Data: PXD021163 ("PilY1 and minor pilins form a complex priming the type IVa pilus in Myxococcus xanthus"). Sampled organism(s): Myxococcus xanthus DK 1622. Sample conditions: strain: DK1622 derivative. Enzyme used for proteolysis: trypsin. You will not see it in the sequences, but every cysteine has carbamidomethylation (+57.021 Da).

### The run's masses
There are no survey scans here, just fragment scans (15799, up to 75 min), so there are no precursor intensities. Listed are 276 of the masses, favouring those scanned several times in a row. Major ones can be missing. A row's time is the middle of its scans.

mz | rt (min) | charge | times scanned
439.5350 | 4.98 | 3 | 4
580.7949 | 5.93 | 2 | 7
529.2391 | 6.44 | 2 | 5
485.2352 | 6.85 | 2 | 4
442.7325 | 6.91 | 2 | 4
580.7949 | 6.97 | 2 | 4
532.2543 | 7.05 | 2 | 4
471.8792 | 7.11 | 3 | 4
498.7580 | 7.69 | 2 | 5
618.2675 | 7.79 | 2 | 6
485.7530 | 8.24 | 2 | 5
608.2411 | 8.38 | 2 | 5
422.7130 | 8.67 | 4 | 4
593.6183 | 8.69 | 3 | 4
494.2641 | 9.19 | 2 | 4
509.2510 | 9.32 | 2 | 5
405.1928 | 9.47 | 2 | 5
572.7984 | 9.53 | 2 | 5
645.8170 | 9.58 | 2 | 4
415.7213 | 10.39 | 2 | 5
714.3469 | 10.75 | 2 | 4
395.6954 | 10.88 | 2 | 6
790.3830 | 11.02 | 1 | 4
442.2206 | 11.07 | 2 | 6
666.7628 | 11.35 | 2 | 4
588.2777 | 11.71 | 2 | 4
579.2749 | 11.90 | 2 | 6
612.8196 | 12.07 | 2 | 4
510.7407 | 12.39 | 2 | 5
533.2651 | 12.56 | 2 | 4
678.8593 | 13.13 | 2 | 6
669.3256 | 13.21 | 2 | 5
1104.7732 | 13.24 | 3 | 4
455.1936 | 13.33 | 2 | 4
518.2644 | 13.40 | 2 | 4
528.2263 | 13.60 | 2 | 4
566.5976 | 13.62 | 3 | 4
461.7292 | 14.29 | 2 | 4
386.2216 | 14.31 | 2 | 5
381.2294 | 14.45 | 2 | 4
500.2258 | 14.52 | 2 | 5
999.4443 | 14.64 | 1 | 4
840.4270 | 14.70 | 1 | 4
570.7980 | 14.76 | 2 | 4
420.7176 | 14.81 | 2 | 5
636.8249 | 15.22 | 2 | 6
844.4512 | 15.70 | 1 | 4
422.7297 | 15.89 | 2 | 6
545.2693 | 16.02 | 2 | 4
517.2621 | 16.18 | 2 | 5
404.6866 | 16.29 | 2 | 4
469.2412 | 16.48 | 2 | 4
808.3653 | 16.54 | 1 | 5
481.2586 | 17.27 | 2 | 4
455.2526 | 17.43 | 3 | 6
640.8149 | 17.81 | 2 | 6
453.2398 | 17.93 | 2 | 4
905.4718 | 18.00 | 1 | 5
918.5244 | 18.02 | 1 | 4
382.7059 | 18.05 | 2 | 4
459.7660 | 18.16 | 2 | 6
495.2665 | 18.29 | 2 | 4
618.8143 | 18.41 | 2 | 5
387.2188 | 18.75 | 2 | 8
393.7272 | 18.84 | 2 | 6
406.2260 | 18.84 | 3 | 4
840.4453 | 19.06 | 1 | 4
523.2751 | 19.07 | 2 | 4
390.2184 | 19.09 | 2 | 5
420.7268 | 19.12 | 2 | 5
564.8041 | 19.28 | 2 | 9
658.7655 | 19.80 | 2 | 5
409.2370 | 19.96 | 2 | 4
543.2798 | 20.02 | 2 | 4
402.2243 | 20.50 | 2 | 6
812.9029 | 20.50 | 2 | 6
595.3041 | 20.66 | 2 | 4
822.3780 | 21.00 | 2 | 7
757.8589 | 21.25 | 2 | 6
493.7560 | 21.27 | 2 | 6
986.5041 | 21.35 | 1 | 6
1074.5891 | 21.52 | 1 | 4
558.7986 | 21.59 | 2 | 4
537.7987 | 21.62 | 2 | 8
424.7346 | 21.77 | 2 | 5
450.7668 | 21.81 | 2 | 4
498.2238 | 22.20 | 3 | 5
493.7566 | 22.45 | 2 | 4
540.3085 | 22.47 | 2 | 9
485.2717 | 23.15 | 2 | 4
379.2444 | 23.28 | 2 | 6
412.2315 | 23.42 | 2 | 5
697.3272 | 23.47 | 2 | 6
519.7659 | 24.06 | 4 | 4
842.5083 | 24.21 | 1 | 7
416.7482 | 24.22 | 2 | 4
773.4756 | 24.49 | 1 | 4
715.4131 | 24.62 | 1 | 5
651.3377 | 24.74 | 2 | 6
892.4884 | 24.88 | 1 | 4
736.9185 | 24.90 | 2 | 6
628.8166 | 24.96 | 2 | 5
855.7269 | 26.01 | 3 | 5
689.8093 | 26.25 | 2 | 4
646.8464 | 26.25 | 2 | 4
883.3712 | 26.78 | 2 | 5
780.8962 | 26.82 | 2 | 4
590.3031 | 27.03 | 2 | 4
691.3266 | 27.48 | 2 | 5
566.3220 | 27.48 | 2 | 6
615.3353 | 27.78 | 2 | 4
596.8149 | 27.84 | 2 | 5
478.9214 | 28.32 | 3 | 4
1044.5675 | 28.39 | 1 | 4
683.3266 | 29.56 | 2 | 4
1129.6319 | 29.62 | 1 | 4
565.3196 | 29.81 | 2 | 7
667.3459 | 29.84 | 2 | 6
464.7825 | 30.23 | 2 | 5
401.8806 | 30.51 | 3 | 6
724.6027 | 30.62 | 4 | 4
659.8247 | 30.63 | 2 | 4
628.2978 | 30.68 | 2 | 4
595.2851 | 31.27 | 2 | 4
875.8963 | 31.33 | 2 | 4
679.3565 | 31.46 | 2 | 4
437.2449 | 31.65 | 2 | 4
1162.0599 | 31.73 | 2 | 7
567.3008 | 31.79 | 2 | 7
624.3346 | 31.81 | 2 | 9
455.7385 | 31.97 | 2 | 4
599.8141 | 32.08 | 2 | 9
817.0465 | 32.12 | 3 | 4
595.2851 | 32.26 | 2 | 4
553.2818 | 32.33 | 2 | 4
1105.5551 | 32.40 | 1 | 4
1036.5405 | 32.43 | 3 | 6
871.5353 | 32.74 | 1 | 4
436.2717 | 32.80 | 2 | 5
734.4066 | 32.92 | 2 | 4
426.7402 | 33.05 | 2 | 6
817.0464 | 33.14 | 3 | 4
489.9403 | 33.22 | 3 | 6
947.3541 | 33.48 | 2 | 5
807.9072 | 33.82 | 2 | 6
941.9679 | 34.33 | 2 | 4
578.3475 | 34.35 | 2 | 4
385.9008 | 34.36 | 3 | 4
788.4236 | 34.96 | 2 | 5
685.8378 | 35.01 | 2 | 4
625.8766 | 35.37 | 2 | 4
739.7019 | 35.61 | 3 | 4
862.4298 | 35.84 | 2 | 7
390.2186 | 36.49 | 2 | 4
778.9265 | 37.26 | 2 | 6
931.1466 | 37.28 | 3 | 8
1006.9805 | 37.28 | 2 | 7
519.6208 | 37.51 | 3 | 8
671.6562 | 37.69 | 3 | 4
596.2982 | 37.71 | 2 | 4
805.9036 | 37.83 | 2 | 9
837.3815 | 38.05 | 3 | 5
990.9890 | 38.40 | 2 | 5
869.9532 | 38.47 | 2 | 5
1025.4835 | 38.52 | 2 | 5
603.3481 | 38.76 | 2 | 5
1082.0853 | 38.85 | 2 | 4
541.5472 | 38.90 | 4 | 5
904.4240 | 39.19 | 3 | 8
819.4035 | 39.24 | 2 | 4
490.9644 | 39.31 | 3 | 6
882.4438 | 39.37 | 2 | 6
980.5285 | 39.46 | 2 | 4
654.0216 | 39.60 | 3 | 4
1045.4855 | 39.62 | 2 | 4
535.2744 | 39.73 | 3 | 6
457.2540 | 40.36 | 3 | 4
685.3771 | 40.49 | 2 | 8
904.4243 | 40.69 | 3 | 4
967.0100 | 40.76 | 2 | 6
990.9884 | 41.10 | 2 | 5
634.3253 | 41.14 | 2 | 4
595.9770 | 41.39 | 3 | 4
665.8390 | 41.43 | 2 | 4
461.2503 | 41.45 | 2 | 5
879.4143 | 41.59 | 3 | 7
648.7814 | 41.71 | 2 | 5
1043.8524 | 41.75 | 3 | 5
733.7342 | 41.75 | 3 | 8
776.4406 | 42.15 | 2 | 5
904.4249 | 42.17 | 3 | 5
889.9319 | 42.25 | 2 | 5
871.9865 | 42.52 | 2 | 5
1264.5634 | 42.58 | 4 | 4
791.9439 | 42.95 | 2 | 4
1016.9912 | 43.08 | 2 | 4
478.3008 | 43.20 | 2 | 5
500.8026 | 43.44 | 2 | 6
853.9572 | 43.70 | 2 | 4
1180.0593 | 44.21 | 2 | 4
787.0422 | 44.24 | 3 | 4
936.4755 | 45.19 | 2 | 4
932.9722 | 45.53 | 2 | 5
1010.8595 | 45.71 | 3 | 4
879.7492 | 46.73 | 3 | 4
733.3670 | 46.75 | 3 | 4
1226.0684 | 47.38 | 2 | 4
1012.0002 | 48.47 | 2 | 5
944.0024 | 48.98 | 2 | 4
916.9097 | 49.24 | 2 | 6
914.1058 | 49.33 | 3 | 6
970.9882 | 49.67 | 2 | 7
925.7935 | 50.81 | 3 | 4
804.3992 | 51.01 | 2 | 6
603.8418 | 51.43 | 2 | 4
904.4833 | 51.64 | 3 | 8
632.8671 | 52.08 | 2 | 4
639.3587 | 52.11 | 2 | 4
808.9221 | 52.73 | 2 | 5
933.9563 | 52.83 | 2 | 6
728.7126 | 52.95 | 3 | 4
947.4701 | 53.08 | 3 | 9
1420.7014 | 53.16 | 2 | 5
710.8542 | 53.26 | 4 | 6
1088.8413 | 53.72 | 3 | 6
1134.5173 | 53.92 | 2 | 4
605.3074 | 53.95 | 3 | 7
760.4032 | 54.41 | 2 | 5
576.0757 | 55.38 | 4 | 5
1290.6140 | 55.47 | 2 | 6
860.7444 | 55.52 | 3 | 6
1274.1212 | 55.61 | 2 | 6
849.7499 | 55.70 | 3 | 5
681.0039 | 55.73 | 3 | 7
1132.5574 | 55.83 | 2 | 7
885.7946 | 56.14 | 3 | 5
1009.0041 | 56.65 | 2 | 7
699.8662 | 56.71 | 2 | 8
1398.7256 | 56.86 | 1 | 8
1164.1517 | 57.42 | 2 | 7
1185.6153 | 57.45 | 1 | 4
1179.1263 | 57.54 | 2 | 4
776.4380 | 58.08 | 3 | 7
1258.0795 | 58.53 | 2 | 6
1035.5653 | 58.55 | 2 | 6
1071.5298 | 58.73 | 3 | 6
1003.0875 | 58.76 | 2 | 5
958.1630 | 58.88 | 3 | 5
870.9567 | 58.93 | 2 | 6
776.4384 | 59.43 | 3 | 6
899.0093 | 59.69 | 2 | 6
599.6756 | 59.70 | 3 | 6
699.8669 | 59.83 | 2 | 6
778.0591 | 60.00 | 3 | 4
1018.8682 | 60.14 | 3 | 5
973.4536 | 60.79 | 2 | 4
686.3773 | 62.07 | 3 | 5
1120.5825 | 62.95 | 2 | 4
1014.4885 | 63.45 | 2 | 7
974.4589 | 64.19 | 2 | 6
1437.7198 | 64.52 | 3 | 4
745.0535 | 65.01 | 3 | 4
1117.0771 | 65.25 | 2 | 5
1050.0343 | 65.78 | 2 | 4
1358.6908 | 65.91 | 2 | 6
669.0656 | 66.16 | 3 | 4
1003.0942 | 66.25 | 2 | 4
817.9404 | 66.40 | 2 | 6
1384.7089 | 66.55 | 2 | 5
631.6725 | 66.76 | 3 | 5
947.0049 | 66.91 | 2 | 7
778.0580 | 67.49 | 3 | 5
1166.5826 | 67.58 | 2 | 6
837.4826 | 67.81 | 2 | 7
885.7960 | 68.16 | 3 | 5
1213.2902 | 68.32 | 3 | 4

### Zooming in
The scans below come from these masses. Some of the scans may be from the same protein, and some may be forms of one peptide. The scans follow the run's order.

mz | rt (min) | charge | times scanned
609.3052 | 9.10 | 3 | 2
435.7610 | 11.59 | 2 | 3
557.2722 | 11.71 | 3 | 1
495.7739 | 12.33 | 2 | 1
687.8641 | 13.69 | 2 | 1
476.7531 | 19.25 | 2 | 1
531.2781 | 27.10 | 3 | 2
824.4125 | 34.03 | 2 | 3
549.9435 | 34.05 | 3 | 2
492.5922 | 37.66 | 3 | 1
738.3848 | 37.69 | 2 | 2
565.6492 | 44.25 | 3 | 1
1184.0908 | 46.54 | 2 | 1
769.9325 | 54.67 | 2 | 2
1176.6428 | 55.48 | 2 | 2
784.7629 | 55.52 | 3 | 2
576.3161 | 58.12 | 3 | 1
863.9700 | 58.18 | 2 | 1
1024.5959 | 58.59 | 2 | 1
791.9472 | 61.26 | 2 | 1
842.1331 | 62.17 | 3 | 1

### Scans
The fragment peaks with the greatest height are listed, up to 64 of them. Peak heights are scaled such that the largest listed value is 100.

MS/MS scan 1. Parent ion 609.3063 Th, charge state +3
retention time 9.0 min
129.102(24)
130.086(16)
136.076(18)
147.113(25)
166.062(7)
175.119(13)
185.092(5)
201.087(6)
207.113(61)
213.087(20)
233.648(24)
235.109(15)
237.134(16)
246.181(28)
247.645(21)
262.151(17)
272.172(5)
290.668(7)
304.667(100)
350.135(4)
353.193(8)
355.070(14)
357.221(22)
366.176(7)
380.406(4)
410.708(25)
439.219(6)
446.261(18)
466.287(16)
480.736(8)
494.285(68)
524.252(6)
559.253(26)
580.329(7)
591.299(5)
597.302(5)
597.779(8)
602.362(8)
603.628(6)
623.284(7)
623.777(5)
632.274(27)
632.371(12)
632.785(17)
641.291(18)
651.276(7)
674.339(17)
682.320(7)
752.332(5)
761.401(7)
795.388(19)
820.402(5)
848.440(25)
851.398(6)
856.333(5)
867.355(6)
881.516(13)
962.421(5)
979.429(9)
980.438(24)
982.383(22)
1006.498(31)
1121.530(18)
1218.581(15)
Peptide: RLSHNPDGTSESVAEVK 99%
Peak labels: 129.102 -> y1-H2O, 130.086 -> y1-NH3, 147.113 -> y1, 185.092 -> internal PD-CO, 201.087 -> internal AE, 213.087 -> internal PD, 246.181 -> y2, 247.645 -> b4++, 304.667 -> b5++, 353.193 -> b6++, 357.221 -> b3, 410.708 -> b7++, 439.219 -> b8++, 446.261 -> y4, 466.287 -> a4, 480.736 -> b9-H2O++, 494.285 -> b4, 524.252 -> b10-H2O++, 591.299 -> b5-NH3, 597.779 -> b11++, 603.628 -> p-NH3+++, 632.371 -> y6, 632.785 -> b12-NH3++, 641.291 -> b12++, 682.320 -> b13-NH3++, 761.401 -> y7, 820.402 -> b7, 848.440 -> y8, 1006.498 -> y10, 1121.530 -> y11, 1218.581 -> y12

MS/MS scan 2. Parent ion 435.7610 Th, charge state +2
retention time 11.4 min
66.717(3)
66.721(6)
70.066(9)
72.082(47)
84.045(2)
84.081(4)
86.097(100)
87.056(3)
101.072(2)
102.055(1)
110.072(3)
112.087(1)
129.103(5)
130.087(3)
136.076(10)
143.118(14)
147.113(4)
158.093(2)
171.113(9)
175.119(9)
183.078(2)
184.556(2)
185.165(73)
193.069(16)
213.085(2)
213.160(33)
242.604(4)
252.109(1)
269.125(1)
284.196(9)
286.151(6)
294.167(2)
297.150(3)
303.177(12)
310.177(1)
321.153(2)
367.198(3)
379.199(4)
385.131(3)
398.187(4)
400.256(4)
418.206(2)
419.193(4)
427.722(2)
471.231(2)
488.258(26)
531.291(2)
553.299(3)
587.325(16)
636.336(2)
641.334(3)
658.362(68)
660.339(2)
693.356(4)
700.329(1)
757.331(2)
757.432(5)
Peptide: LVAVGQQR 99%
Peak labels: 72.082 -> immonium V, 84.045 -> immonium Q-NH3, 86.097 -> immonium L/I, 101.072 -> immonium Q, 112.087 -> immonium R-NH3, 143.118 -> internal VA-CO, 158.093 -> y1-NH3, 171.113 -> internal VA, 175.119 -> y1, 185.165 -> a2, 213.160 -> b2, 284.196 -> b3, 286.151 -> y2-NH3, 294.167 -> y5++, 303.177 -> y2, 471.231 -> y4-NH3, 488.258 -> y4, 587.325 -> y5, 641.334 -> y6-NH3, 658.362 -> y6, 757.432 -> y7

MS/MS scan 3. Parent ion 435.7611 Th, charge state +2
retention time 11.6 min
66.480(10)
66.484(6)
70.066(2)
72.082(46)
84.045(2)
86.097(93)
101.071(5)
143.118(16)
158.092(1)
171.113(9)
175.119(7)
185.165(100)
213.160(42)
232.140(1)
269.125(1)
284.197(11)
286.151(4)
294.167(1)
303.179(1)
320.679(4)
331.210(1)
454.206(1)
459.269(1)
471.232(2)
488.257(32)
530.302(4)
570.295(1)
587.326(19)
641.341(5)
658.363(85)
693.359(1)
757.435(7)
The same precursor as scan 2 and at about the same time. Shared peaks include scan 2's b3, y1, y2, y4, y5, y5++, y6 and y7.
Peptide: LVAVGQQR 99%
Peak labels: 72.082 -> immonium V, 84.045 -> immonium Q-NH3, 86.097 -> immonium L/I, 101.071 -> immonium Q, 143.118 -> internal VA-CO, 158.092 -> y1-NH3, 171.113 -> internal VA, 175.119 -> y1, 185.165 -> a2, 213.160 -> b2, 284.197 -> b3, 286.151 -> y2-NH3, 294.167 -> y5++, 303.179 -> y2, 471.232 -> y4-NH3, 488.257 -> y4, 570.295 -> y5-NH3, 587.326 -> y5, 641.341 -> y6-NH3, 658.363 -> y6, 757.435 -> y7

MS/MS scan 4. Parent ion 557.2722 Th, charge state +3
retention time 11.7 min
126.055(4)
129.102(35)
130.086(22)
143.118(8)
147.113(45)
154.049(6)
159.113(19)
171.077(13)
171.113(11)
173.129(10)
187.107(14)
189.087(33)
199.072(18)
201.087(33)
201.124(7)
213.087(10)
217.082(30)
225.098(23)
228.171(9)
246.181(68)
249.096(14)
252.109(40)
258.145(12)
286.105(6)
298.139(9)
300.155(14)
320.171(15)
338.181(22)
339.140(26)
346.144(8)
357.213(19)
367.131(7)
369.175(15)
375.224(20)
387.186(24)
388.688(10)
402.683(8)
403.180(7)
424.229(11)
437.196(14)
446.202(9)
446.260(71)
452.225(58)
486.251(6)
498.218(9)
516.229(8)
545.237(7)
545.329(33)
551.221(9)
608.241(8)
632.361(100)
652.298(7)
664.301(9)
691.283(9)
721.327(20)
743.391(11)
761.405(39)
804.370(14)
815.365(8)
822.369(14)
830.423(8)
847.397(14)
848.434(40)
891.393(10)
Compared with scan 1, the neutral mass is about 156.10 Da lighter. The peaks in common include scan 1's y1, y2, y4, y6, y7 and y8. Moved by the same mass: scan 1's b3 to 201.124 (b2 here), b4 to 338.181 (b3 here), b7 to 664.301 (b6 here).
Peptide: LSHNPDGTSESVAEVK 99%
Peak labels: 129.102 -> y1-H2O, 130.086 -> y1-NH3, 143.118 -> internal VA-CO, 147.113 -> y1, 159.113 -> internal SV-CO, 171.077 -> internal TS-H2O, 171.113 -> internal VA, 173.129 -> a2, 187.107 -> internal SV, 189.087 -> internal TS, 199.072 -> internal SE-H2O, 201.087 -> internal AE, 201.124 -> b2, 213.087 -> internal PD, 217.082 -> internal SE, 225.098 -> internal SH, 228.171 -> y2-H2O, 246.181 -> y2, 252.109 -> internal HN, 258.145 -> internal SVA, 300.155 -> internal VAE, 320.171 -> b3-H2O, 338.181 -> b3, 339.140 -> internal SHN, 357.213 -> y3-H2O, 375.224 -> y3, 387.186 -> internal ESVA, 402.683 -> b8-H2O++, 403.180 -> b8-NH3++, 424.229 -> a4, 446.202 -> b9-H2O++, 446.260 -> y4, 452.225 -> b4, 545.329 -> y5, 632.361 -> y6, 664.301 -> b6, 721.327 -> b7, 743.391 -> y7-H2O, 761.405 -> y7, 804.370 -> b8-H2O, 822.369 -> b8, 830.423 -> y8-H2O, 848.434 -> y8, 891.393 -> b9-H2O

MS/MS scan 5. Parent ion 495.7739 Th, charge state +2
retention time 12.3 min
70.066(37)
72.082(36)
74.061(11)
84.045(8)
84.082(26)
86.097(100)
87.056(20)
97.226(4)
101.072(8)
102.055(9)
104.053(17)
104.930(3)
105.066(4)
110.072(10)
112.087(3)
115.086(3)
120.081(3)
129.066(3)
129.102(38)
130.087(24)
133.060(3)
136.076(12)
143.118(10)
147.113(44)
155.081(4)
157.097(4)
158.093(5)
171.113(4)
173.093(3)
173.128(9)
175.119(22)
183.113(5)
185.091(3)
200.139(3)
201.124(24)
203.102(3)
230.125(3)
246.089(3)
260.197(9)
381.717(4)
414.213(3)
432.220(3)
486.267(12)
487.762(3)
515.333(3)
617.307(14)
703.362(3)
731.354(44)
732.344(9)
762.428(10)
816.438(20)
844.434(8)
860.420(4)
Peptide: REVTMNIK 90%
Peak labels: 72.082 -> immonium V, 74.061 -> immonium T, 84.045 -> immonium E-H2O, 84.082 -> immonium K-NH3, 86.097 -> immonium L/I, 87.056 -> immonium N, 102.055 -> immonium E, 104.053 -> immonium M, 112.087 -> immonium R-NH3, 129.102 -> y1-H2O, 130.087 -> y1-NH3, 147.113 -> y1, 173.128 -> internal VT-CO, 183.113 -> internal VT-H2O, 201.124 -> internal VT, 246.089 -> internal MN, 260.197 -> y2, 486.267 -> b4, 617.307 -> b5, 731.354 -> b6, 816.438 -> a7, 844.434 -> b7

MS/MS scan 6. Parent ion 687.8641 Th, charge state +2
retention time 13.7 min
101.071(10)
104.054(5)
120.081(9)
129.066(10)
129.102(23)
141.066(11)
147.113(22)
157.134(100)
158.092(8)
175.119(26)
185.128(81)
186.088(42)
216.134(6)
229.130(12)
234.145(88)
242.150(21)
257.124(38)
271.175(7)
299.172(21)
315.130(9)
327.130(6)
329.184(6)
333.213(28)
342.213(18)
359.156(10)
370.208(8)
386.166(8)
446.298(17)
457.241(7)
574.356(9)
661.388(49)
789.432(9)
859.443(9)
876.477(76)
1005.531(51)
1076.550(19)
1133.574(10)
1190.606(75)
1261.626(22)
Peptide: IAGGAESQSQLVSK 99%
Peak labels: 101.071 -> immonium Q, 129.066 -> internal AG, 129.102 -> y1-H2O, 147.113 -> y1, 157.134 -> a2, 185.128 -> b2, 186.088 -> internal AGG, 216.134 -> y2-H2O, 234.145 -> y2, 242.150 -> b3, 257.124 -> internal AGGA, 271.175 -> a4, 299.172 -> b4, 315.130 -> internal GGAE, 329.184 -> internal SQL, 333.213 -> y3, 342.213 -> a5, 370.208 -> b5, 446.298 -> y4, 457.241 -> internal QSQL, 574.356 -> y5, 661.388 -> y6, 859.443 -> y8-NH3, 876.477 -> y8, 1005.531 -> y9, 1076.550 -> y10, 1133.574 -> y11, 1190.606 -> y12, 1261.626 -> y13

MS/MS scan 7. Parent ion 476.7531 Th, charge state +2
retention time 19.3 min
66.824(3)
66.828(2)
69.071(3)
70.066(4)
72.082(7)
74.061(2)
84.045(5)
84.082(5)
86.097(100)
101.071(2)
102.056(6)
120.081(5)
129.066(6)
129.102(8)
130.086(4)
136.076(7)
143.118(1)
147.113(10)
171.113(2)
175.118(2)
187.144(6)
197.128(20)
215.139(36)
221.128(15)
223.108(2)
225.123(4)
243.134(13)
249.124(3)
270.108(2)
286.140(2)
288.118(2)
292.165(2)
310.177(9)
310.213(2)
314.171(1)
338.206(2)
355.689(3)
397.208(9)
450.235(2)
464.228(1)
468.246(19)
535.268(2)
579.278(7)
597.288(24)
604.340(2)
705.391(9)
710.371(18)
Peptide: EIIEASYK 99%
Peak labels: 84.045 -> immonium E-H2O, 84.082 -> immonium K-NH3, 86.097 -> immonium L/I, 102.056 -> a1, 129.102 -> y1-H2O, 130.086 -> y1-NH3, 136.076 -> immonium Y, 147.113 -> y1, 215.139 -> a2, 225.123 -> b2-H2O, 243.134 -> b2, 270.108 -> internal EAS-H2O, 288.118 -> internal EAS, 292.165 -> y2-H2O, 310.177 -> y2, 314.171 -> internal IEA, 338.206 -> b3-H2O, 355.689 -> y6++, 397.208 -> y3, 450.235 -> y4-H2O, 468.246 -> y4, 579.278 -> y5-H2O, 597.288 -> y5, 710.371 -> y6

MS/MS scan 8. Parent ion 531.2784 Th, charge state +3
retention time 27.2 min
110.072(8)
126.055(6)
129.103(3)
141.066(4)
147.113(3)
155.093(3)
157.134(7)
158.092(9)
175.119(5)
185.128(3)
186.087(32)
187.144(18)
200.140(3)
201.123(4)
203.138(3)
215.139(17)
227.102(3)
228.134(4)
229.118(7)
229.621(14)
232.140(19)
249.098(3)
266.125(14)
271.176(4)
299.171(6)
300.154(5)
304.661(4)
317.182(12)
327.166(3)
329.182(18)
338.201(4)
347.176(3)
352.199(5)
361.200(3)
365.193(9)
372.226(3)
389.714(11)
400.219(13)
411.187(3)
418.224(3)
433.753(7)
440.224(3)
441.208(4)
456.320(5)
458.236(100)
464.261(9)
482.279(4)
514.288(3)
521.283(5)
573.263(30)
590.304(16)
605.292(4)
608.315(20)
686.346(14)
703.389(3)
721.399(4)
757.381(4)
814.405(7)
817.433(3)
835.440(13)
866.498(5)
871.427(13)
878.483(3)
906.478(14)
Peptide: HQVVGSLGGAIDPEGR 99%
Peak labels: 110.072 -> immonium H, 157.134 -> internal AI-CO, 158.092 -> y1-NH3, 175.119 -> y1, 185.128 -> internal AI, 186.087 -> internal GGA, 200.140 -> internal QV-CO, 201.123 -> internal SL, 227.102 -> internal PE, 228.134 -> internal QV, 229.118 -> internal ID, 229.621 -> y4++, 232.140 -> y2, 249.098 -> b2-NH3, 266.125 -> b2, 299.171 -> internal LGGA, 300.154 -> internal AID, 304.661 -> b6++, 352.199 -> b7-H2O++, 361.200 -> b7++, 365.193 -> b3, 389.714 -> b8++, 418.224 -> b9++, 440.224 -> y4-H2O, 441.208 -> y4-NH3, 458.236 -> y4, 464.261 -> b4, 521.283 -> b5, 573.263 -> y5, 590.304 -> b6-H2O, 608.315 -> b6, 686.346 -> y6, 703.389 -> b7-H2O, 721.399 -> b7, 757.381 -> y7, 814.405 -> y8, 817.433 -> b9-H2O, 835.440 -> b9, 871.427 -> y9, 878.483 -> a10, 906.478 -> b10

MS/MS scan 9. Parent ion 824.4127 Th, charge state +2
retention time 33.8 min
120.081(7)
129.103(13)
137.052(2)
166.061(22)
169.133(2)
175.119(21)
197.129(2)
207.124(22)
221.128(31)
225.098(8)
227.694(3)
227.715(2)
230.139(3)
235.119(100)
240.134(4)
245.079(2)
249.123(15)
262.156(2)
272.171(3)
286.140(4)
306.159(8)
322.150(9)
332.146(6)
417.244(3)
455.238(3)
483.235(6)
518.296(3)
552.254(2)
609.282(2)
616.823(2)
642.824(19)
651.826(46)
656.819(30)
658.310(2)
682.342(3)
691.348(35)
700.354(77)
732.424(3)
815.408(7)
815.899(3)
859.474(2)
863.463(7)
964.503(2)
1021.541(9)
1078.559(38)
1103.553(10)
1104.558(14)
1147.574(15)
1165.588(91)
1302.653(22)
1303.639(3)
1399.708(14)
Peptide: TFPHSGGTMTLTLER 99%
Peak labels: 120.081 -> immonium F, 175.119 -> y1, 207.124 -> internal PH-CO, 221.128 -> a2, 225.098 -> internal HS, 235.119 -> internal PH, 249.123 -> b2, 322.150 -> internal PHS, 417.244 -> y3, 455.238 -> a4, 483.235 -> b4, 518.296 -> y4, 552.254 -> b5-H2O, 609.282 -> b6-H2O, 642.824 -> y12-H2O++, 651.826 -> y12++, 691.348 -> y13-H2O++, 700.354 -> y13++, 732.424 -> y6, 815.408 -> p-H2O++, 815.899 -> p-NH3++, 863.463 -> y7, 964.503 -> y8, 1021.541 -> y9, 1078.559 -> y10, 1147.574 -> y11-H2O, 1165.588 -> y11, 1302.653 -> y12, 1399.708 -> y13

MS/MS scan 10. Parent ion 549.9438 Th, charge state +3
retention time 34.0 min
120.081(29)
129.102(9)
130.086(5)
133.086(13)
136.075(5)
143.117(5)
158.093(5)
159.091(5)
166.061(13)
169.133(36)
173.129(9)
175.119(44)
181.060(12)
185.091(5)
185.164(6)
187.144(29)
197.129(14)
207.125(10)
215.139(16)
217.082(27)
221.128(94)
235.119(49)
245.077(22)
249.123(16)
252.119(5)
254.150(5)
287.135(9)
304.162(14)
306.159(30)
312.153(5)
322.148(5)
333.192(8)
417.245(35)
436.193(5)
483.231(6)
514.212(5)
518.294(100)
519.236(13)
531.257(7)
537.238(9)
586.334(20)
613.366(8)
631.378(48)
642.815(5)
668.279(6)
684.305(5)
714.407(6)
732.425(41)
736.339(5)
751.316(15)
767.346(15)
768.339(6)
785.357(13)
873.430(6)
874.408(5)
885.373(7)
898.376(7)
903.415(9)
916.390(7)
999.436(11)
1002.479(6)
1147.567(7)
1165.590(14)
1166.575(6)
The same neutral mass as scan 9, at another charge and at about the same time. Recurring here: that scan's b2, b4, y1, y3, y4, y6 and y11.
Peptide: TFPHSGGTMTLTLER 99%
Peak labels: 120.081 -> immonium F, 158.093 -> y1-NH3, 175.119 -> y1, 187.144 -> internal TL-CO, 197.129 -> internal TL-H2O, 207.125 -> internal PH-CO, 215.139 -> internal TL, 221.128 -> a2, 235.119 -> internal PH, 249.123 -> b2, 287.135 -> y2-NH3, 304.162 -> y2, 322.148 -> internal PHS, 417.245 -> y3, 436.193 -> internal PHSGG, 483.231 -> b4, 518.294 -> y4, 537.238 -> internal PHSGGT, 613.366 -> y5-H2O, 631.378 -> y5, 642.815 -> y12-H2O++, 684.305 -> b7, 732.425 -> y6, 767.346 -> b8-H2O, 785.357 -> b8, 916.390 -> b9, 999.436 -> b10-H2O, 1147.567 -> y11-H2O, 1165.590 -> y11

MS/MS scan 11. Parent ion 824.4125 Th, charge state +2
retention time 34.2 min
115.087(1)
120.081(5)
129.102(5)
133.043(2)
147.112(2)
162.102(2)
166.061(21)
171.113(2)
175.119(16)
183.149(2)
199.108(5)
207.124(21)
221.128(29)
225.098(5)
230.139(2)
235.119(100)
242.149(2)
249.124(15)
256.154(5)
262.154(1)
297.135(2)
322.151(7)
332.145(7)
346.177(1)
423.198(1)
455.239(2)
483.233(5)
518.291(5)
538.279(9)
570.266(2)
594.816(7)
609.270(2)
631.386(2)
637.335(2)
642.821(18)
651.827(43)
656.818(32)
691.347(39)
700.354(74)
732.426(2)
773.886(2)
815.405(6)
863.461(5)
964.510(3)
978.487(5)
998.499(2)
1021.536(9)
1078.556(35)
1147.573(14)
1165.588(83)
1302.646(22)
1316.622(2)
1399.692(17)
The same precursor as scan 9 and at about the same time. Recurring here: scan 9's y8, y9, y10, y11, y12, y12++, y13 and y13++.
Peptide: TFPHSGGTMTLTLER 99%
Peak labels: 120.081 -> immonium F, 175.119 -> y1, 207.124 -> internal PH-CO, 221.128 -> a2, 225.098 -> internal HS, 235.119 -> internal PH, 249.124 -> b2, 322.151 -> internal PHS, 346.177 -> b3, 455.239 -> a4, 483.233 -> b4, 518.291 -> y4, 570.266 -> b5, 609.270 -> b6-H2O, 642.821 -> y12-H2O++, 651.827 -> y12++, 691.347 -> y13-H2O++, 700.354 -> y13++, 732.426 -> y6, 773.886 -> y14++, 815.405 -> p-H2O++, 863.461 -> y7, 964.510 -> y8, 1021.536 -> y9, 1078.556 -> y10, 1147.573 -> y11-H2O, 1165.588 -> y11, 1302.646 -> y12, 1399.692 -> y13

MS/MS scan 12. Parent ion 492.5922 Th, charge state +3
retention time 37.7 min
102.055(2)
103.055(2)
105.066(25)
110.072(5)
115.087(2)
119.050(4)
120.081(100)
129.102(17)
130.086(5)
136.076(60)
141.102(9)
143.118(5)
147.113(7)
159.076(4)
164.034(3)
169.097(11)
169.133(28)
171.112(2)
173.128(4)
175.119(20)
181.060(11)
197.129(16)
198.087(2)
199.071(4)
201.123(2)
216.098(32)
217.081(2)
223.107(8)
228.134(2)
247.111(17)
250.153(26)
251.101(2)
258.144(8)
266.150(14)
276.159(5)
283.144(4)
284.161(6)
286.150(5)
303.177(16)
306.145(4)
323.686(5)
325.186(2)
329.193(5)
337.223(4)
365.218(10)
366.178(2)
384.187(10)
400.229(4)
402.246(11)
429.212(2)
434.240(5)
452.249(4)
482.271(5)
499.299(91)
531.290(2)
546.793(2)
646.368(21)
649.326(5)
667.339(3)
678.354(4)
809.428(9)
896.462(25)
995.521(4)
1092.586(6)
Peptide: SQPAPVSYFPVQR 99%
Peak labels: 120.081 -> immonium F, 136.076 -> immonium Y, 141.102 -> internal PA-CO, 169.097 -> internal PA, 169.133 -> internal PV-CO, 175.119 -> y1, 197.129 -> internal PV, 198.087 -> b2-H2O, 199.071 -> b2-NH3, 216.098 -> b2, 223.107 -> internal SY-CO, 228.134 -> internal VQ, 250.153 -> y4++, 251.101 -> internal SY, 266.150 -> internal PAP, 284.161 -> internal PVS, 286.150 -> y2-NH3, 303.177 -> y2, 323.686 -> y5++, 325.186 -> internal PVQ, 365.218 -> internal PAPV, 366.178 -> b4-H2O, 384.187 -> b4, 402.246 -> y3, 452.249 -> internal PAPVS, 482.271 -> y4-NH3, 499.299 -> y4, 546.793 -> y9++, 646.368 -> y5, 649.326 -> b7-H2O, 667.339 -> b7, 809.428 -> y6, 896.462 -> y7, 995.521 -> y8, 1092.586 -> y9

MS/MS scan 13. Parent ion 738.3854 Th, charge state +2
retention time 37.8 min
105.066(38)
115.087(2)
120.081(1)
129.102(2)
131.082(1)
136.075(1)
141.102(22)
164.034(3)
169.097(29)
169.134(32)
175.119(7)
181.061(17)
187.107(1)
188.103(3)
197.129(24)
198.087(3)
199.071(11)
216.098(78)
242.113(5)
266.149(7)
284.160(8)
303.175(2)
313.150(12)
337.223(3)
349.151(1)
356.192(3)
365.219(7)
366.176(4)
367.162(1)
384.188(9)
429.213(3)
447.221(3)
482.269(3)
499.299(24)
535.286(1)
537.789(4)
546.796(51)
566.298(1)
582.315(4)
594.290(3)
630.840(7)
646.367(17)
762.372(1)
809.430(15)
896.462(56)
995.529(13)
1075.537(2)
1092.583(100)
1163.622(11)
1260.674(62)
Same neutral mass as scan 12, in a different charge state and at about the same time. Recurring here: that scan's y2, y4, y5, y6, y7, y8, y9 and y9++.
Peptide: SQPAPVSYFPVQR 99%
Peak labels: 120.081 -> immonium F, 136.075 -> immonium Y, 141.102 -> internal PA-CO, 169.097 -> internal PA, 169.134 -> internal PV-CO, 175.119 -> y1, 187.107 -> internal VS, 188.103 -> a2, 197.129 -> internal PV, 198.087 -> b2-H2O, 199.071 -> b2-NH3, 216.098 -> b2, 266.149 -> internal PAP, 284.160 -> internal PVS, 303.175 -> y2, 313.150 -> b3, 356.192 -> a4, 365.219 -> internal PAPV, 366.176 -> b4-H2O, 367.162 -> b4-NH3, 384.188 -> b4, 447.221 -> internal PVSY, 482.269 -> y4-NH3, 499.299 -> y4, 537.789 -> y9-H2O++, 546.796 -> y9++, 582.315 -> y10++, 594.290 -> internal PVSYF, 630.840 -> y11++, 646.367 -> y5, 809.430 -> y6, 896.462 -> y7, 995.529 -> y8, 1092.583 -> y9, 1163.622 -> y10, 1260.674 -> y11

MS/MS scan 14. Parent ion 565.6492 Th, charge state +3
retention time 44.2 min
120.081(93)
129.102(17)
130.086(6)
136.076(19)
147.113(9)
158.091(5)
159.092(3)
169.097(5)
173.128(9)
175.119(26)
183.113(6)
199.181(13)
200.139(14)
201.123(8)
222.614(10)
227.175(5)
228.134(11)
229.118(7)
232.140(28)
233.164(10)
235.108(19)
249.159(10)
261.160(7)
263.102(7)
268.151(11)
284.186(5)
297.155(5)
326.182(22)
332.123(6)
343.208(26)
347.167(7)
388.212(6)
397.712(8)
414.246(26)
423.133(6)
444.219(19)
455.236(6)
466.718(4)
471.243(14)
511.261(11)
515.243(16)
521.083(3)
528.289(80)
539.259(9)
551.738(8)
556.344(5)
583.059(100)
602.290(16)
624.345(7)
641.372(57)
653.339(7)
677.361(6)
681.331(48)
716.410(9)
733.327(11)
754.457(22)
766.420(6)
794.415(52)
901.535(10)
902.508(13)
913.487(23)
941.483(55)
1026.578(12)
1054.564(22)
Peptide: RPNSPELFLLNAPAR 99%
Peak labels: 120.081 -> immonium F, 158.091 -> y1-NH3, 169.097 -> internal AP, 175.119 -> y1, 199.181 -> internal LL-CO, 200.139 -> internal LN-CO, 227.175 -> internal LL, 228.134 -> internal LN, 233.164 -> internal LF-CO, 261.160 -> internal LF, 326.182 -> y3-NH3, 343.208 -> y3, 397.712 -> b7++, 414.246 -> y4, 455.236 -> b4, 471.243 -> b8++, 511.261 -> y5-NH3, 528.289 -> y5, 624.345 -> y6-NH3, 641.372 -> y6, 653.339 -> a6, 681.331 -> b6, 754.457 -> y7, 766.420 -> a7, 794.415 -> b7, 913.487 -> a8, 941.483 -> b8, 1026.578 -> a9, 1054.564 -> b9

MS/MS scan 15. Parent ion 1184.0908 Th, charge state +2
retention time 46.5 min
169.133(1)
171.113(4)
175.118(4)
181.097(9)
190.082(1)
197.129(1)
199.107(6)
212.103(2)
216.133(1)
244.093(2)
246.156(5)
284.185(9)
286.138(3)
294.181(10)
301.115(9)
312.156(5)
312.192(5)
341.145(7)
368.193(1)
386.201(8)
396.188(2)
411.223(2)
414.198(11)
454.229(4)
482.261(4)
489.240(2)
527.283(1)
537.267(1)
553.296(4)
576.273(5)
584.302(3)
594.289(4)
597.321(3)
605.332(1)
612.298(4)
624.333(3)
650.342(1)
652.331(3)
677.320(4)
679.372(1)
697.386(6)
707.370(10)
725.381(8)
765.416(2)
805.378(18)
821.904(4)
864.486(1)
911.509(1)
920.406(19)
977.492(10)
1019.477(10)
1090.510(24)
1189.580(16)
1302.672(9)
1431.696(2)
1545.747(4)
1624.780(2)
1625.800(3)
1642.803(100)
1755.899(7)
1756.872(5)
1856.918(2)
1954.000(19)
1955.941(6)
Peptide: GLDGAPTLPNEIVAVDQTSGGEAR 99%
Peak labels: 171.113 -> b2, 175.118 -> y1, 181.097 -> internal PT-H2O, 199.107 -> internal PT, 212.103 -> internal PN, 244.093 -> internal NE, 246.156 -> y2, 286.138 -> b3, 294.181 -> internal PTL-H2O, 312.192 -> internal PTL, 341.145 -> internal PNE, 386.201 -> a5, 396.188 -> b5-H2O, 414.198 -> b5, 454.229 -> internal LPNE, 489.240 -> y5, 553.296 -> internal PNEIV, 576.273 -> y6, 584.302 -> a7, 594.289 -> b7-H2O, 612.298 -> b7, 624.333 -> internal PNEIVA, 652.331 -> internal PTLPNE, 677.320 -> y7, 697.386 -> a8, 707.370 -> b8-H2O, 725.381 -> b8, 805.378 -> y8, 821.904 -> y16++, 920.406 -> y9, 977.492 -> y19++, 1019.477 -> y10, 1090.510 -> y11, 1189.580 -> y12, 1302.672 -> y13, 1431.696 -> y14, 1545.747 -> y15, 1624.780 -> y16-H2O, 1642.803 -> y16, 1755.899 -> y17, 1856.918 -> y18, 1954.000 -> y19

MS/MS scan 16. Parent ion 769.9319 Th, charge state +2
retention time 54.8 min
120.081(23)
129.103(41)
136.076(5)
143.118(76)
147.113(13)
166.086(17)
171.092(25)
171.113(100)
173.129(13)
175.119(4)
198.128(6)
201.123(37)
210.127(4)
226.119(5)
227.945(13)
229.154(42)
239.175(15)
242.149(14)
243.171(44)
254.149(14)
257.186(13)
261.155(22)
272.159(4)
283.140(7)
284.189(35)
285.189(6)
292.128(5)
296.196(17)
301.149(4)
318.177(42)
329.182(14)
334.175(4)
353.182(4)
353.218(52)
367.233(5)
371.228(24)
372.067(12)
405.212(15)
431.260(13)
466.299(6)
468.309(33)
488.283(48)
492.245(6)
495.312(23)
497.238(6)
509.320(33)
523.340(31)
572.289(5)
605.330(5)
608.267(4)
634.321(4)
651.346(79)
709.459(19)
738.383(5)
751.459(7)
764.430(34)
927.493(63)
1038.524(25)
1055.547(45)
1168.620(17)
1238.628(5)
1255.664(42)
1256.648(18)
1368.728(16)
Peptide: AVISLQYIYGIGNK 99%
Peak labels: 129.103 -> y1-H2O, 136.076 -> immonium Y, 143.118 -> a2, 147.113 -> y1, 171.113 -> b2, 173.129 -> internal IS-CO, 201.123 -> internal IS, 242.149 -> internal LQ, 261.155 -> y2, 292.128 -> internal QY, 301.149 -> y3-NH3, 318.177 -> y3, 329.182 -> internal SLQ, 334.175 -> internal IYG, 353.218 -> b4-H2O, 371.228 -> b4, 405.212 -> internal LQY, 431.260 -> y4, 466.299 -> b5-H2O, 488.283 -> y5, 492.245 -> internal SLQY, 497.238 -> internal YIYG, 634.321 -> y6-NH3, 651.346 -> y6, 764.430 -> y7, 927.493 -> y8, 1038.524 -> y9-NH3, 1055.547 -> y9, 1255.664 -> y11

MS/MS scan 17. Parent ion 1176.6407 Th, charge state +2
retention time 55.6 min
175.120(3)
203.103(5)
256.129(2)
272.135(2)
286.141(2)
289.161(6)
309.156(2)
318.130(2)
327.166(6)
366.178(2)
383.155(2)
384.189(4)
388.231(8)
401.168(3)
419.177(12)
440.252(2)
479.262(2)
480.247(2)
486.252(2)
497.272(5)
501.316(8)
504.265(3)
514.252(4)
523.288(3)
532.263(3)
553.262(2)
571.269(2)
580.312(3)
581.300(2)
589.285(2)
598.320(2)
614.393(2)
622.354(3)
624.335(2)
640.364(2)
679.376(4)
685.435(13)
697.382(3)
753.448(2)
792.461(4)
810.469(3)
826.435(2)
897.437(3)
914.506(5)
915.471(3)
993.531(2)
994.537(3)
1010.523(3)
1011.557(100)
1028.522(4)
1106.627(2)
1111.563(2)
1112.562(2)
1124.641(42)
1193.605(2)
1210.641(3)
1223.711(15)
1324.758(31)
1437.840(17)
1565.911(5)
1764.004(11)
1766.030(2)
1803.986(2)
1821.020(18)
Peptide: TTTDIGPTQLTVLPGGDAIIVNR 99%
Peak labels: 175.120 -> y1, 203.103 -> b2, 256.129 -> internal GPT, 272.135 -> y2-NH3, 286.141 -> b3-H2O, 289.161 -> y2, 309.156 -> internal PTQ-H2O, 318.130 -> internal TTD, 327.166 -> internal PTQ, 384.189 -> internal GPTQ, 388.231 -> y3, 401.168 -> b4-H2O, 419.177 -> b4, 440.252 -> internal PTQL, 501.316 -> y4, 504.265 -> a5, 514.252 -> b5-H2O, 532.263 -> b5, 571.269 -> b6-H2O, 589.285 -> b6, 614.393 -> y5, 640.364 -> internal PTQLTV, 685.435 -> y6, 897.437 -> b9-H2O, 914.506 -> y9, 994.537 -> y10-NH3, 1010.523 -> b10-H2O, 1011.557 -> y10, 1028.522 -> b10, 1106.627 -> y11-H2O, 1111.563 -> b11-H2O, 1112.562 -> b11-H2O M+1, 1124.641 -> y11, 1210.641 -> b12-H2O, 1223.711 -> y12, 1324.758 -> y13, 1437.840 -> y14, 1565.911 -> y15, 1764.004 -> y17, 1803.986 -> y18-NH3, 1821.020 -> y18

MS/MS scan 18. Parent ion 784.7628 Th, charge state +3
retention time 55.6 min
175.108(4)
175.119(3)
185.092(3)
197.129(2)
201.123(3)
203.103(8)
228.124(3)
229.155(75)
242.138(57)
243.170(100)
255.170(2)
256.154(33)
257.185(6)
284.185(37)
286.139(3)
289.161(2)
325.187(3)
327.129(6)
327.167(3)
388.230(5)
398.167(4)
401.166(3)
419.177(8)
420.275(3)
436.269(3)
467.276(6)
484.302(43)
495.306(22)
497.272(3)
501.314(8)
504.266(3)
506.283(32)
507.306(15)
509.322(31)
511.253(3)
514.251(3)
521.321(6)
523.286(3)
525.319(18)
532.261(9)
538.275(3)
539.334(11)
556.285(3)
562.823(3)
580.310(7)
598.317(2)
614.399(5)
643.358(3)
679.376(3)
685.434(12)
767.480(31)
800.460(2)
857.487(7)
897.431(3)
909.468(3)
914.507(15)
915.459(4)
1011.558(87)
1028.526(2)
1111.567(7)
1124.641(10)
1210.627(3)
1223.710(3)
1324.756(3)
The same neutral mass as scan 17, in a different charge state and at about the same time. Shared peaks include that scan's y4, y5, y6, y9, y10, y11, y12 and y13.
Peptide: TTTDIGPTQLTVLPGGDAIIVNR 99%
Peak labels: 175.108 -> a2, 175.119 -> y1, 185.092 -> b2-H2O, 203.103 -> b2, 286.139 -> b3-H2O, 289.161 -> y2, 325.187 -> internal LPGG, 327.129 -> internal PGGD, 327.167 -> internal PTQ, 388.230 -> y3, 398.167 -> internal PGGDA, 401.166 -> b4-H2O, 419.177 -> b4, 501.314 -> y4, 504.266 -> a5, 506.283 -> y10++, 511.253 -> internal PGGDAI, 514.251 -> b5-H2O, 532.261 -> b5, 562.823 -> y11++, 614.399 -> y5, 685.434 -> y6, 800.460 -> y7, 857.487 -> y8, 897.431 -> b9-H2O, 914.507 -> y9, 1011.558 -> y10, 1028.526 -> b10, 1111.567 -> b11-H2O, 1124.641 -> y11, 1210.627 -> b12-H2O, 1223.710 -> y12, 1324.756 -> y13

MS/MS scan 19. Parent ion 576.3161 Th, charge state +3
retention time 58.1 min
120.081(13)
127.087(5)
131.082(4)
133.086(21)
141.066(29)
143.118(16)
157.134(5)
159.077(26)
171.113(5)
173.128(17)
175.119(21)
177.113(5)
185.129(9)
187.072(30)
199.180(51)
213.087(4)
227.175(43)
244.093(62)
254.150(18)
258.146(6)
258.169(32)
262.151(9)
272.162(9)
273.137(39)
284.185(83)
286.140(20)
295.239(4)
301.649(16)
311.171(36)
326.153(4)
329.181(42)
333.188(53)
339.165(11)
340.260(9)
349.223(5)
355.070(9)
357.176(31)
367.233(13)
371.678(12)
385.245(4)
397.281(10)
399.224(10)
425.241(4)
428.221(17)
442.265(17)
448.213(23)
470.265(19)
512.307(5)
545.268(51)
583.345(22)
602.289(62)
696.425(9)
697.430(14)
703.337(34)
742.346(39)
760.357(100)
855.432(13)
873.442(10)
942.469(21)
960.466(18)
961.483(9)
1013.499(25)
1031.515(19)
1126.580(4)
Peptide: ADGLILIASLGTGPDASR 99%
Peak labels: 143.118 -> internal GL-CO, 157.134 -> internal IA-CO, 159.077 -> a2, 171.113 -> internal GL, 175.119 -> y1, 185.129 -> internal IA, 187.072 -> b2, 199.180 -> internal LI-CO, 213.087 -> internal PD, 227.175 -> internal LI, 244.093 -> b3, 254.150 -> internal IAS-H2O, 258.146 -> internal SLG, 262.151 -> y2, 272.162 -> internal IAS, 273.137 -> y5++, 286.140 -> internal DGL, 301.649 -> y6++, 329.181 -> a4, 333.188 -> y3, 339.165 -> b4-H2O, 340.260 -> internal LIL, 357.176 -> b4, 371.678 -> y8-H2O++, 385.245 -> internal LIAS, 397.281 -> internal GLIL, 399.224 -> internal DGLI, 428.221 -> y9-H2O++, 442.265 -> a5, 448.213 -> y4, 470.265 -> b5, 545.268 -> y5, 583.345 -> b6, 602.289 -> y6, 696.425 -> b7, 703.337 -> y7, 742.346 -> y8-H2O, 760.357 -> y8, 855.432 -> y9-H2O, 873.442 -> y9, 942.469 -> y10-H2O, 960.466 -> y10, 1013.499 -> y11-H2O, 1031.515 -> y11, 1126.580 -> y12-H2O

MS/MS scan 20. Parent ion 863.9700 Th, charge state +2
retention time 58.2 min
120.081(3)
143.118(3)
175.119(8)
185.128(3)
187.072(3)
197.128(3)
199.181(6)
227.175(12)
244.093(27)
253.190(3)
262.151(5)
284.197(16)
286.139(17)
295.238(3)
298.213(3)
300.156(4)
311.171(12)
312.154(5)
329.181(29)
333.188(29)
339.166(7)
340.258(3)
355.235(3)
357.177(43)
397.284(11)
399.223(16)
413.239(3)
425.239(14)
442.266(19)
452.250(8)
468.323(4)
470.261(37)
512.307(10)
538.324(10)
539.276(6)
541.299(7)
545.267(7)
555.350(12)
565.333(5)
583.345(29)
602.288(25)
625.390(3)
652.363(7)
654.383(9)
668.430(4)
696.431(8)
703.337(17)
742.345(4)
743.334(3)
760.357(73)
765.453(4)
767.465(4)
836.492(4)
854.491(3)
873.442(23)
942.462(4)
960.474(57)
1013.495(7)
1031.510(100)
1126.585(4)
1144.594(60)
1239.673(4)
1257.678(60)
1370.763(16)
The same neutral mass as scan 19, at another charge and at about the same time. Shared peaks include that scan's y3, y5, y6, y7, y8, y9, y10 and y11.
Peptide: ADGLILIASLGTGPDASR 99%
Peak labels: 175.119 -> y1, 185.128 -> internal IA, 187.072 -> b2, 199.181 -> internal LI-CO, 227.175 -> internal LI, 244.093 -> b3, 262.151 -> y2, 284.197 -> internal GLI, 286.139 -> internal DGL, 298.213 -> internal LIA, 329.181 -> a4, 333.188 -> y3, 339.166 -> b4-H2O, 340.258 -> internal LIL, 357.177 -> b4, 397.284 -> internal GLIL, 399.223 -> internal DGLI, 442.266 -> a5, 452.250 -> b5-H2O, 470.261 -> b5, 545.267 -> y5, 555.350 -> a6, 565.333 -> b6-H2O, 583.345 -> b6, 602.288 -> y6, 668.430 -> a7, 696.431 -> b7, 703.337 -> y7, 742.345 -> y8-H2O, 743.334 -> y8-NH3, 760.357 -> y8, 767.465 -> b8, 836.492 -> b9-H2O, 854.491 -> b9, 873.442 -> y9, 942.462 -> y10-H2O, 960.474 -> y10, 1013.495 -> y11-H2O, 1031.510 -> y11, 1126.585 -> y12-H2O, 1144.594 -> y12, 1239.673 -> y13-H2O, 1257.678 -> y13, 1370.763 -> y14

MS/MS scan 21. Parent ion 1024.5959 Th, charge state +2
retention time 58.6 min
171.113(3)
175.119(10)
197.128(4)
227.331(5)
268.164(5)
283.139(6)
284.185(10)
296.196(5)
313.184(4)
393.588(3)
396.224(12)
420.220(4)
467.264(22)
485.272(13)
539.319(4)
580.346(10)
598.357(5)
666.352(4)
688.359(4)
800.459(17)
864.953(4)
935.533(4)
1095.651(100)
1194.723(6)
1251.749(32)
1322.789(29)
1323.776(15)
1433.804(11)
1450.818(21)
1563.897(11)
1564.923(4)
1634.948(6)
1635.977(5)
Peptide: GAATLAIQAGVPVVPLAVSGTR 90%
Peak labels: 171.113 -> internal AV, 175.119 -> y1, 197.128 -> internal VP, 283.139 -> b4-H2O, 296.196 -> internal VPV, 313.184 -> internal AIQ, 396.224 -> b5-H2O, 420.220 -> y4, 467.264 -> b6-H2O, 485.272 -> b6, 539.319 -> y11-H2O++, 580.346 -> b7-H2O, 598.357 -> b7, 800.459 -> y8, 935.533 -> b11-H2O, 1095.651 -> y11, 1194.723 -> y12, 1251.749 -> y13, 1322.789 -> y14, 1433.804 -> y15-NH3, 1450.818 -> y15, 1563.897 -> y16, 1634.948 -> y17

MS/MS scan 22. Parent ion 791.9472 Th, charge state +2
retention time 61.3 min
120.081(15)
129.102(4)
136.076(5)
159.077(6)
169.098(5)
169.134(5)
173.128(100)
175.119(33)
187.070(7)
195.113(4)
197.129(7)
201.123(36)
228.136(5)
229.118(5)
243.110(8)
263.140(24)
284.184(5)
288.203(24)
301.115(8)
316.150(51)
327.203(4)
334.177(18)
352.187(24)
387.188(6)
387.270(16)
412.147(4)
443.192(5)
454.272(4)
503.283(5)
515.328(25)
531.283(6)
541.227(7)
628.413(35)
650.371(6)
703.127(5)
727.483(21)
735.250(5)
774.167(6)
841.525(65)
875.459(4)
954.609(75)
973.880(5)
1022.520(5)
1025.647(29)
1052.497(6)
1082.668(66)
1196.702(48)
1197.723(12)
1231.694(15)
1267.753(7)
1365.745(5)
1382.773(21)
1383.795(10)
Peptide: SIDANGALNVLQVLR 99%
Peak labels: 159.077 -> internal DA-CO, 173.128 -> a2, 175.119 -> y1, 187.070 -> internal DA, 201.123 -> b2, 228.136 -> internal LN, 229.118 -> internal ID, 243.110 -> internal ANG, 288.203 -> y2, 301.115 -> internal DAN, 316.150 -> b3, 327.203 -> internal LNV, 387.188 -> b4, 387.270 -> y3, 515.328 -> y4, 541.227 -> b6-NH3, 628.413 -> y5, 727.483 -> y6, 841.525 -> y7, 954.609 -> y8, 1025.647 -> y9, 1082.668 -> y10, 1196.702 -> y11, 1267.753 -> y12, 1365.745 -> y13-NH3, 1382.773 -> y13

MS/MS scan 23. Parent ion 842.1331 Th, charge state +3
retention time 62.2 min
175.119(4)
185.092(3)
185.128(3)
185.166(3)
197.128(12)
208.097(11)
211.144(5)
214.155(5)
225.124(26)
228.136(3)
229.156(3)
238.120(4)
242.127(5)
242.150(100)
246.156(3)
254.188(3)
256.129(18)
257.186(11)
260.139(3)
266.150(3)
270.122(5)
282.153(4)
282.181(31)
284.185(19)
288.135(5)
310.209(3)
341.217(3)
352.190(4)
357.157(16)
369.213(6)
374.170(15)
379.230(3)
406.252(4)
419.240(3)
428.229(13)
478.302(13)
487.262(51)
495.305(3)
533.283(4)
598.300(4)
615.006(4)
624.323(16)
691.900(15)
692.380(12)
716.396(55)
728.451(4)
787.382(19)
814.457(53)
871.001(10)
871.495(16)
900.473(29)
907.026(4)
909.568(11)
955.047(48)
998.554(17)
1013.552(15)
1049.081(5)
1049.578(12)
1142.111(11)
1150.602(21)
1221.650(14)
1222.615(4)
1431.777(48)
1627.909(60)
Peptide: LQWTSPALPVPLAHILYHPGASR 99%
Peak labels: 175.119 -> y1, 185.092 -> internal SP, 185.128 -> internal AL, 197.128 -> internal PV, 211.144 -> internal LP, 214.155 -> a2, 225.124 -> b2-NH3, 238.120 -> internal SPA-H2O, 242.150 -> b2, 256.129 -> internal SPA, 260.139 -> internal WT-CO, 270.122 -> internal WT-H2O, 282.181 -> internal PAL, 288.135 -> internal WT, 369.213 -> internal SPAL, 419.240 -> internal PLAH, 428.229 -> b3, 478.302 -> internal PALPV, 487.262 -> y5, 598.300 -> b5-H2O, 624.323 -> y6, 716.396 -> y13++, 787.382 -> y7, 814.457 -> y15++, 871.001 -> y16++, 900.473 -> y8, 955.047 -> y18++, 998.554 -> y19++, 1013.552 -> y9, 1049.081 -> y20++, 1049.578 -> y20++ M+1, 1142.111 -> y21++, 1150.602 -> y10, 1221.650 -> y11, 1431.777 -> y13, 1627.909 -> y15

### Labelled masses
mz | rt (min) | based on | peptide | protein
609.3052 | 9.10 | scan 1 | RLSHNPDGTSESVAEVK | Uncharacterized protein (Q1D3G6)
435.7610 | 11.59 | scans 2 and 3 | LVAVGQQR | Uncharacterized protein (Q1D3G6)
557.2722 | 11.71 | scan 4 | LSHNPDGTSESVAEVK | Uncharacterized protein (Q1D3G6)
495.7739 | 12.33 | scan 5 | REVTMNIK | rpsM
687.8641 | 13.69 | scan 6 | IAGGAESQSQLVSK | difA
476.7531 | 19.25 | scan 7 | EIIEASYK | rpsM
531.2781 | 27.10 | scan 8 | HQVVGSLGGAIDPEGR | Uncharacterized protein (Q1D3G6)
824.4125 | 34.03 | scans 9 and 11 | TFPHSGGTMTLTLER | Uncharacterized protein (Q1D3G6)
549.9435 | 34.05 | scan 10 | TFPHSGGTMTLTLER | Uncharacterized protein (Q1D3G6)
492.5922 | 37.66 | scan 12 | SQPAPVSYFPVQR | Uncharacterized protein (Q1D3G6)
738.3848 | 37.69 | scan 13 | SQPAPVSYFPVQR | Uncharacterized protein (Q1D3G6)
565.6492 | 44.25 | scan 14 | RPNSPELFLLNAPAR | Uncharacterized protein (Q1D3G6)
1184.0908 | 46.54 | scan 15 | GLDGAPTLPNEIVAVDQTSGGEAR | Uncharacterized protein (Q1D3G6)
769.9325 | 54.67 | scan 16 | AVISLQYIYGIGNK | rpsM
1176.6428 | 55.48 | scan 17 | TTTDIGPTQLTVLPGGDAIIVNR | Uncharacterized protein (Q1D3G6)
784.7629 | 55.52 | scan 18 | TTTDIGPTQLTVLPGGDAIIVNR | Uncharacterized protein (Q1D3G6)
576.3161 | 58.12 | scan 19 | ADGLILIASLGTGPDASR | Uncharacterized protein (Q1D3G6)
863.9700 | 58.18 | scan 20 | ADGLILIASLGTGPDASR | Uncharacterized protein (Q1D3G6)
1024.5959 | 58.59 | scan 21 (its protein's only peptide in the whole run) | GAATLAIQAGVPVVPLAVSGTR | 1-acyl-sn-glycerol-3-phosphate acyltransferase (Q1D0V6) (rests on one peptide)
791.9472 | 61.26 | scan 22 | SIDANGALNVLQVLR | Uncharacterized protein (Q1D3G6)
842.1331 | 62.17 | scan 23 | LQWTSPALPVPLAHILYHPGASR | Uncharacterized protein (Q1D3G6)

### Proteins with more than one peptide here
- Scans 1, 2, 3, 4, 8, 9, 10, 11, 12, 13, 14, 15, 17, 18, 19, 20, 22 and 23: 12 peptides of Uncharacterized protein (MXAN_4641, Q1D3G6). These scans cover residues 80-94, 124-136, 233-255, 261-277, 296-313, 390-420, 437-490 and 495-510 of its 533 residues.
- Scans 5, 7 and 16: 3 peptides of Small ribosomal subunit protein uS13 (rpsM, Q1D751). These scans cover residues 15-28, 58-65 and 72-79 of its 127 residues.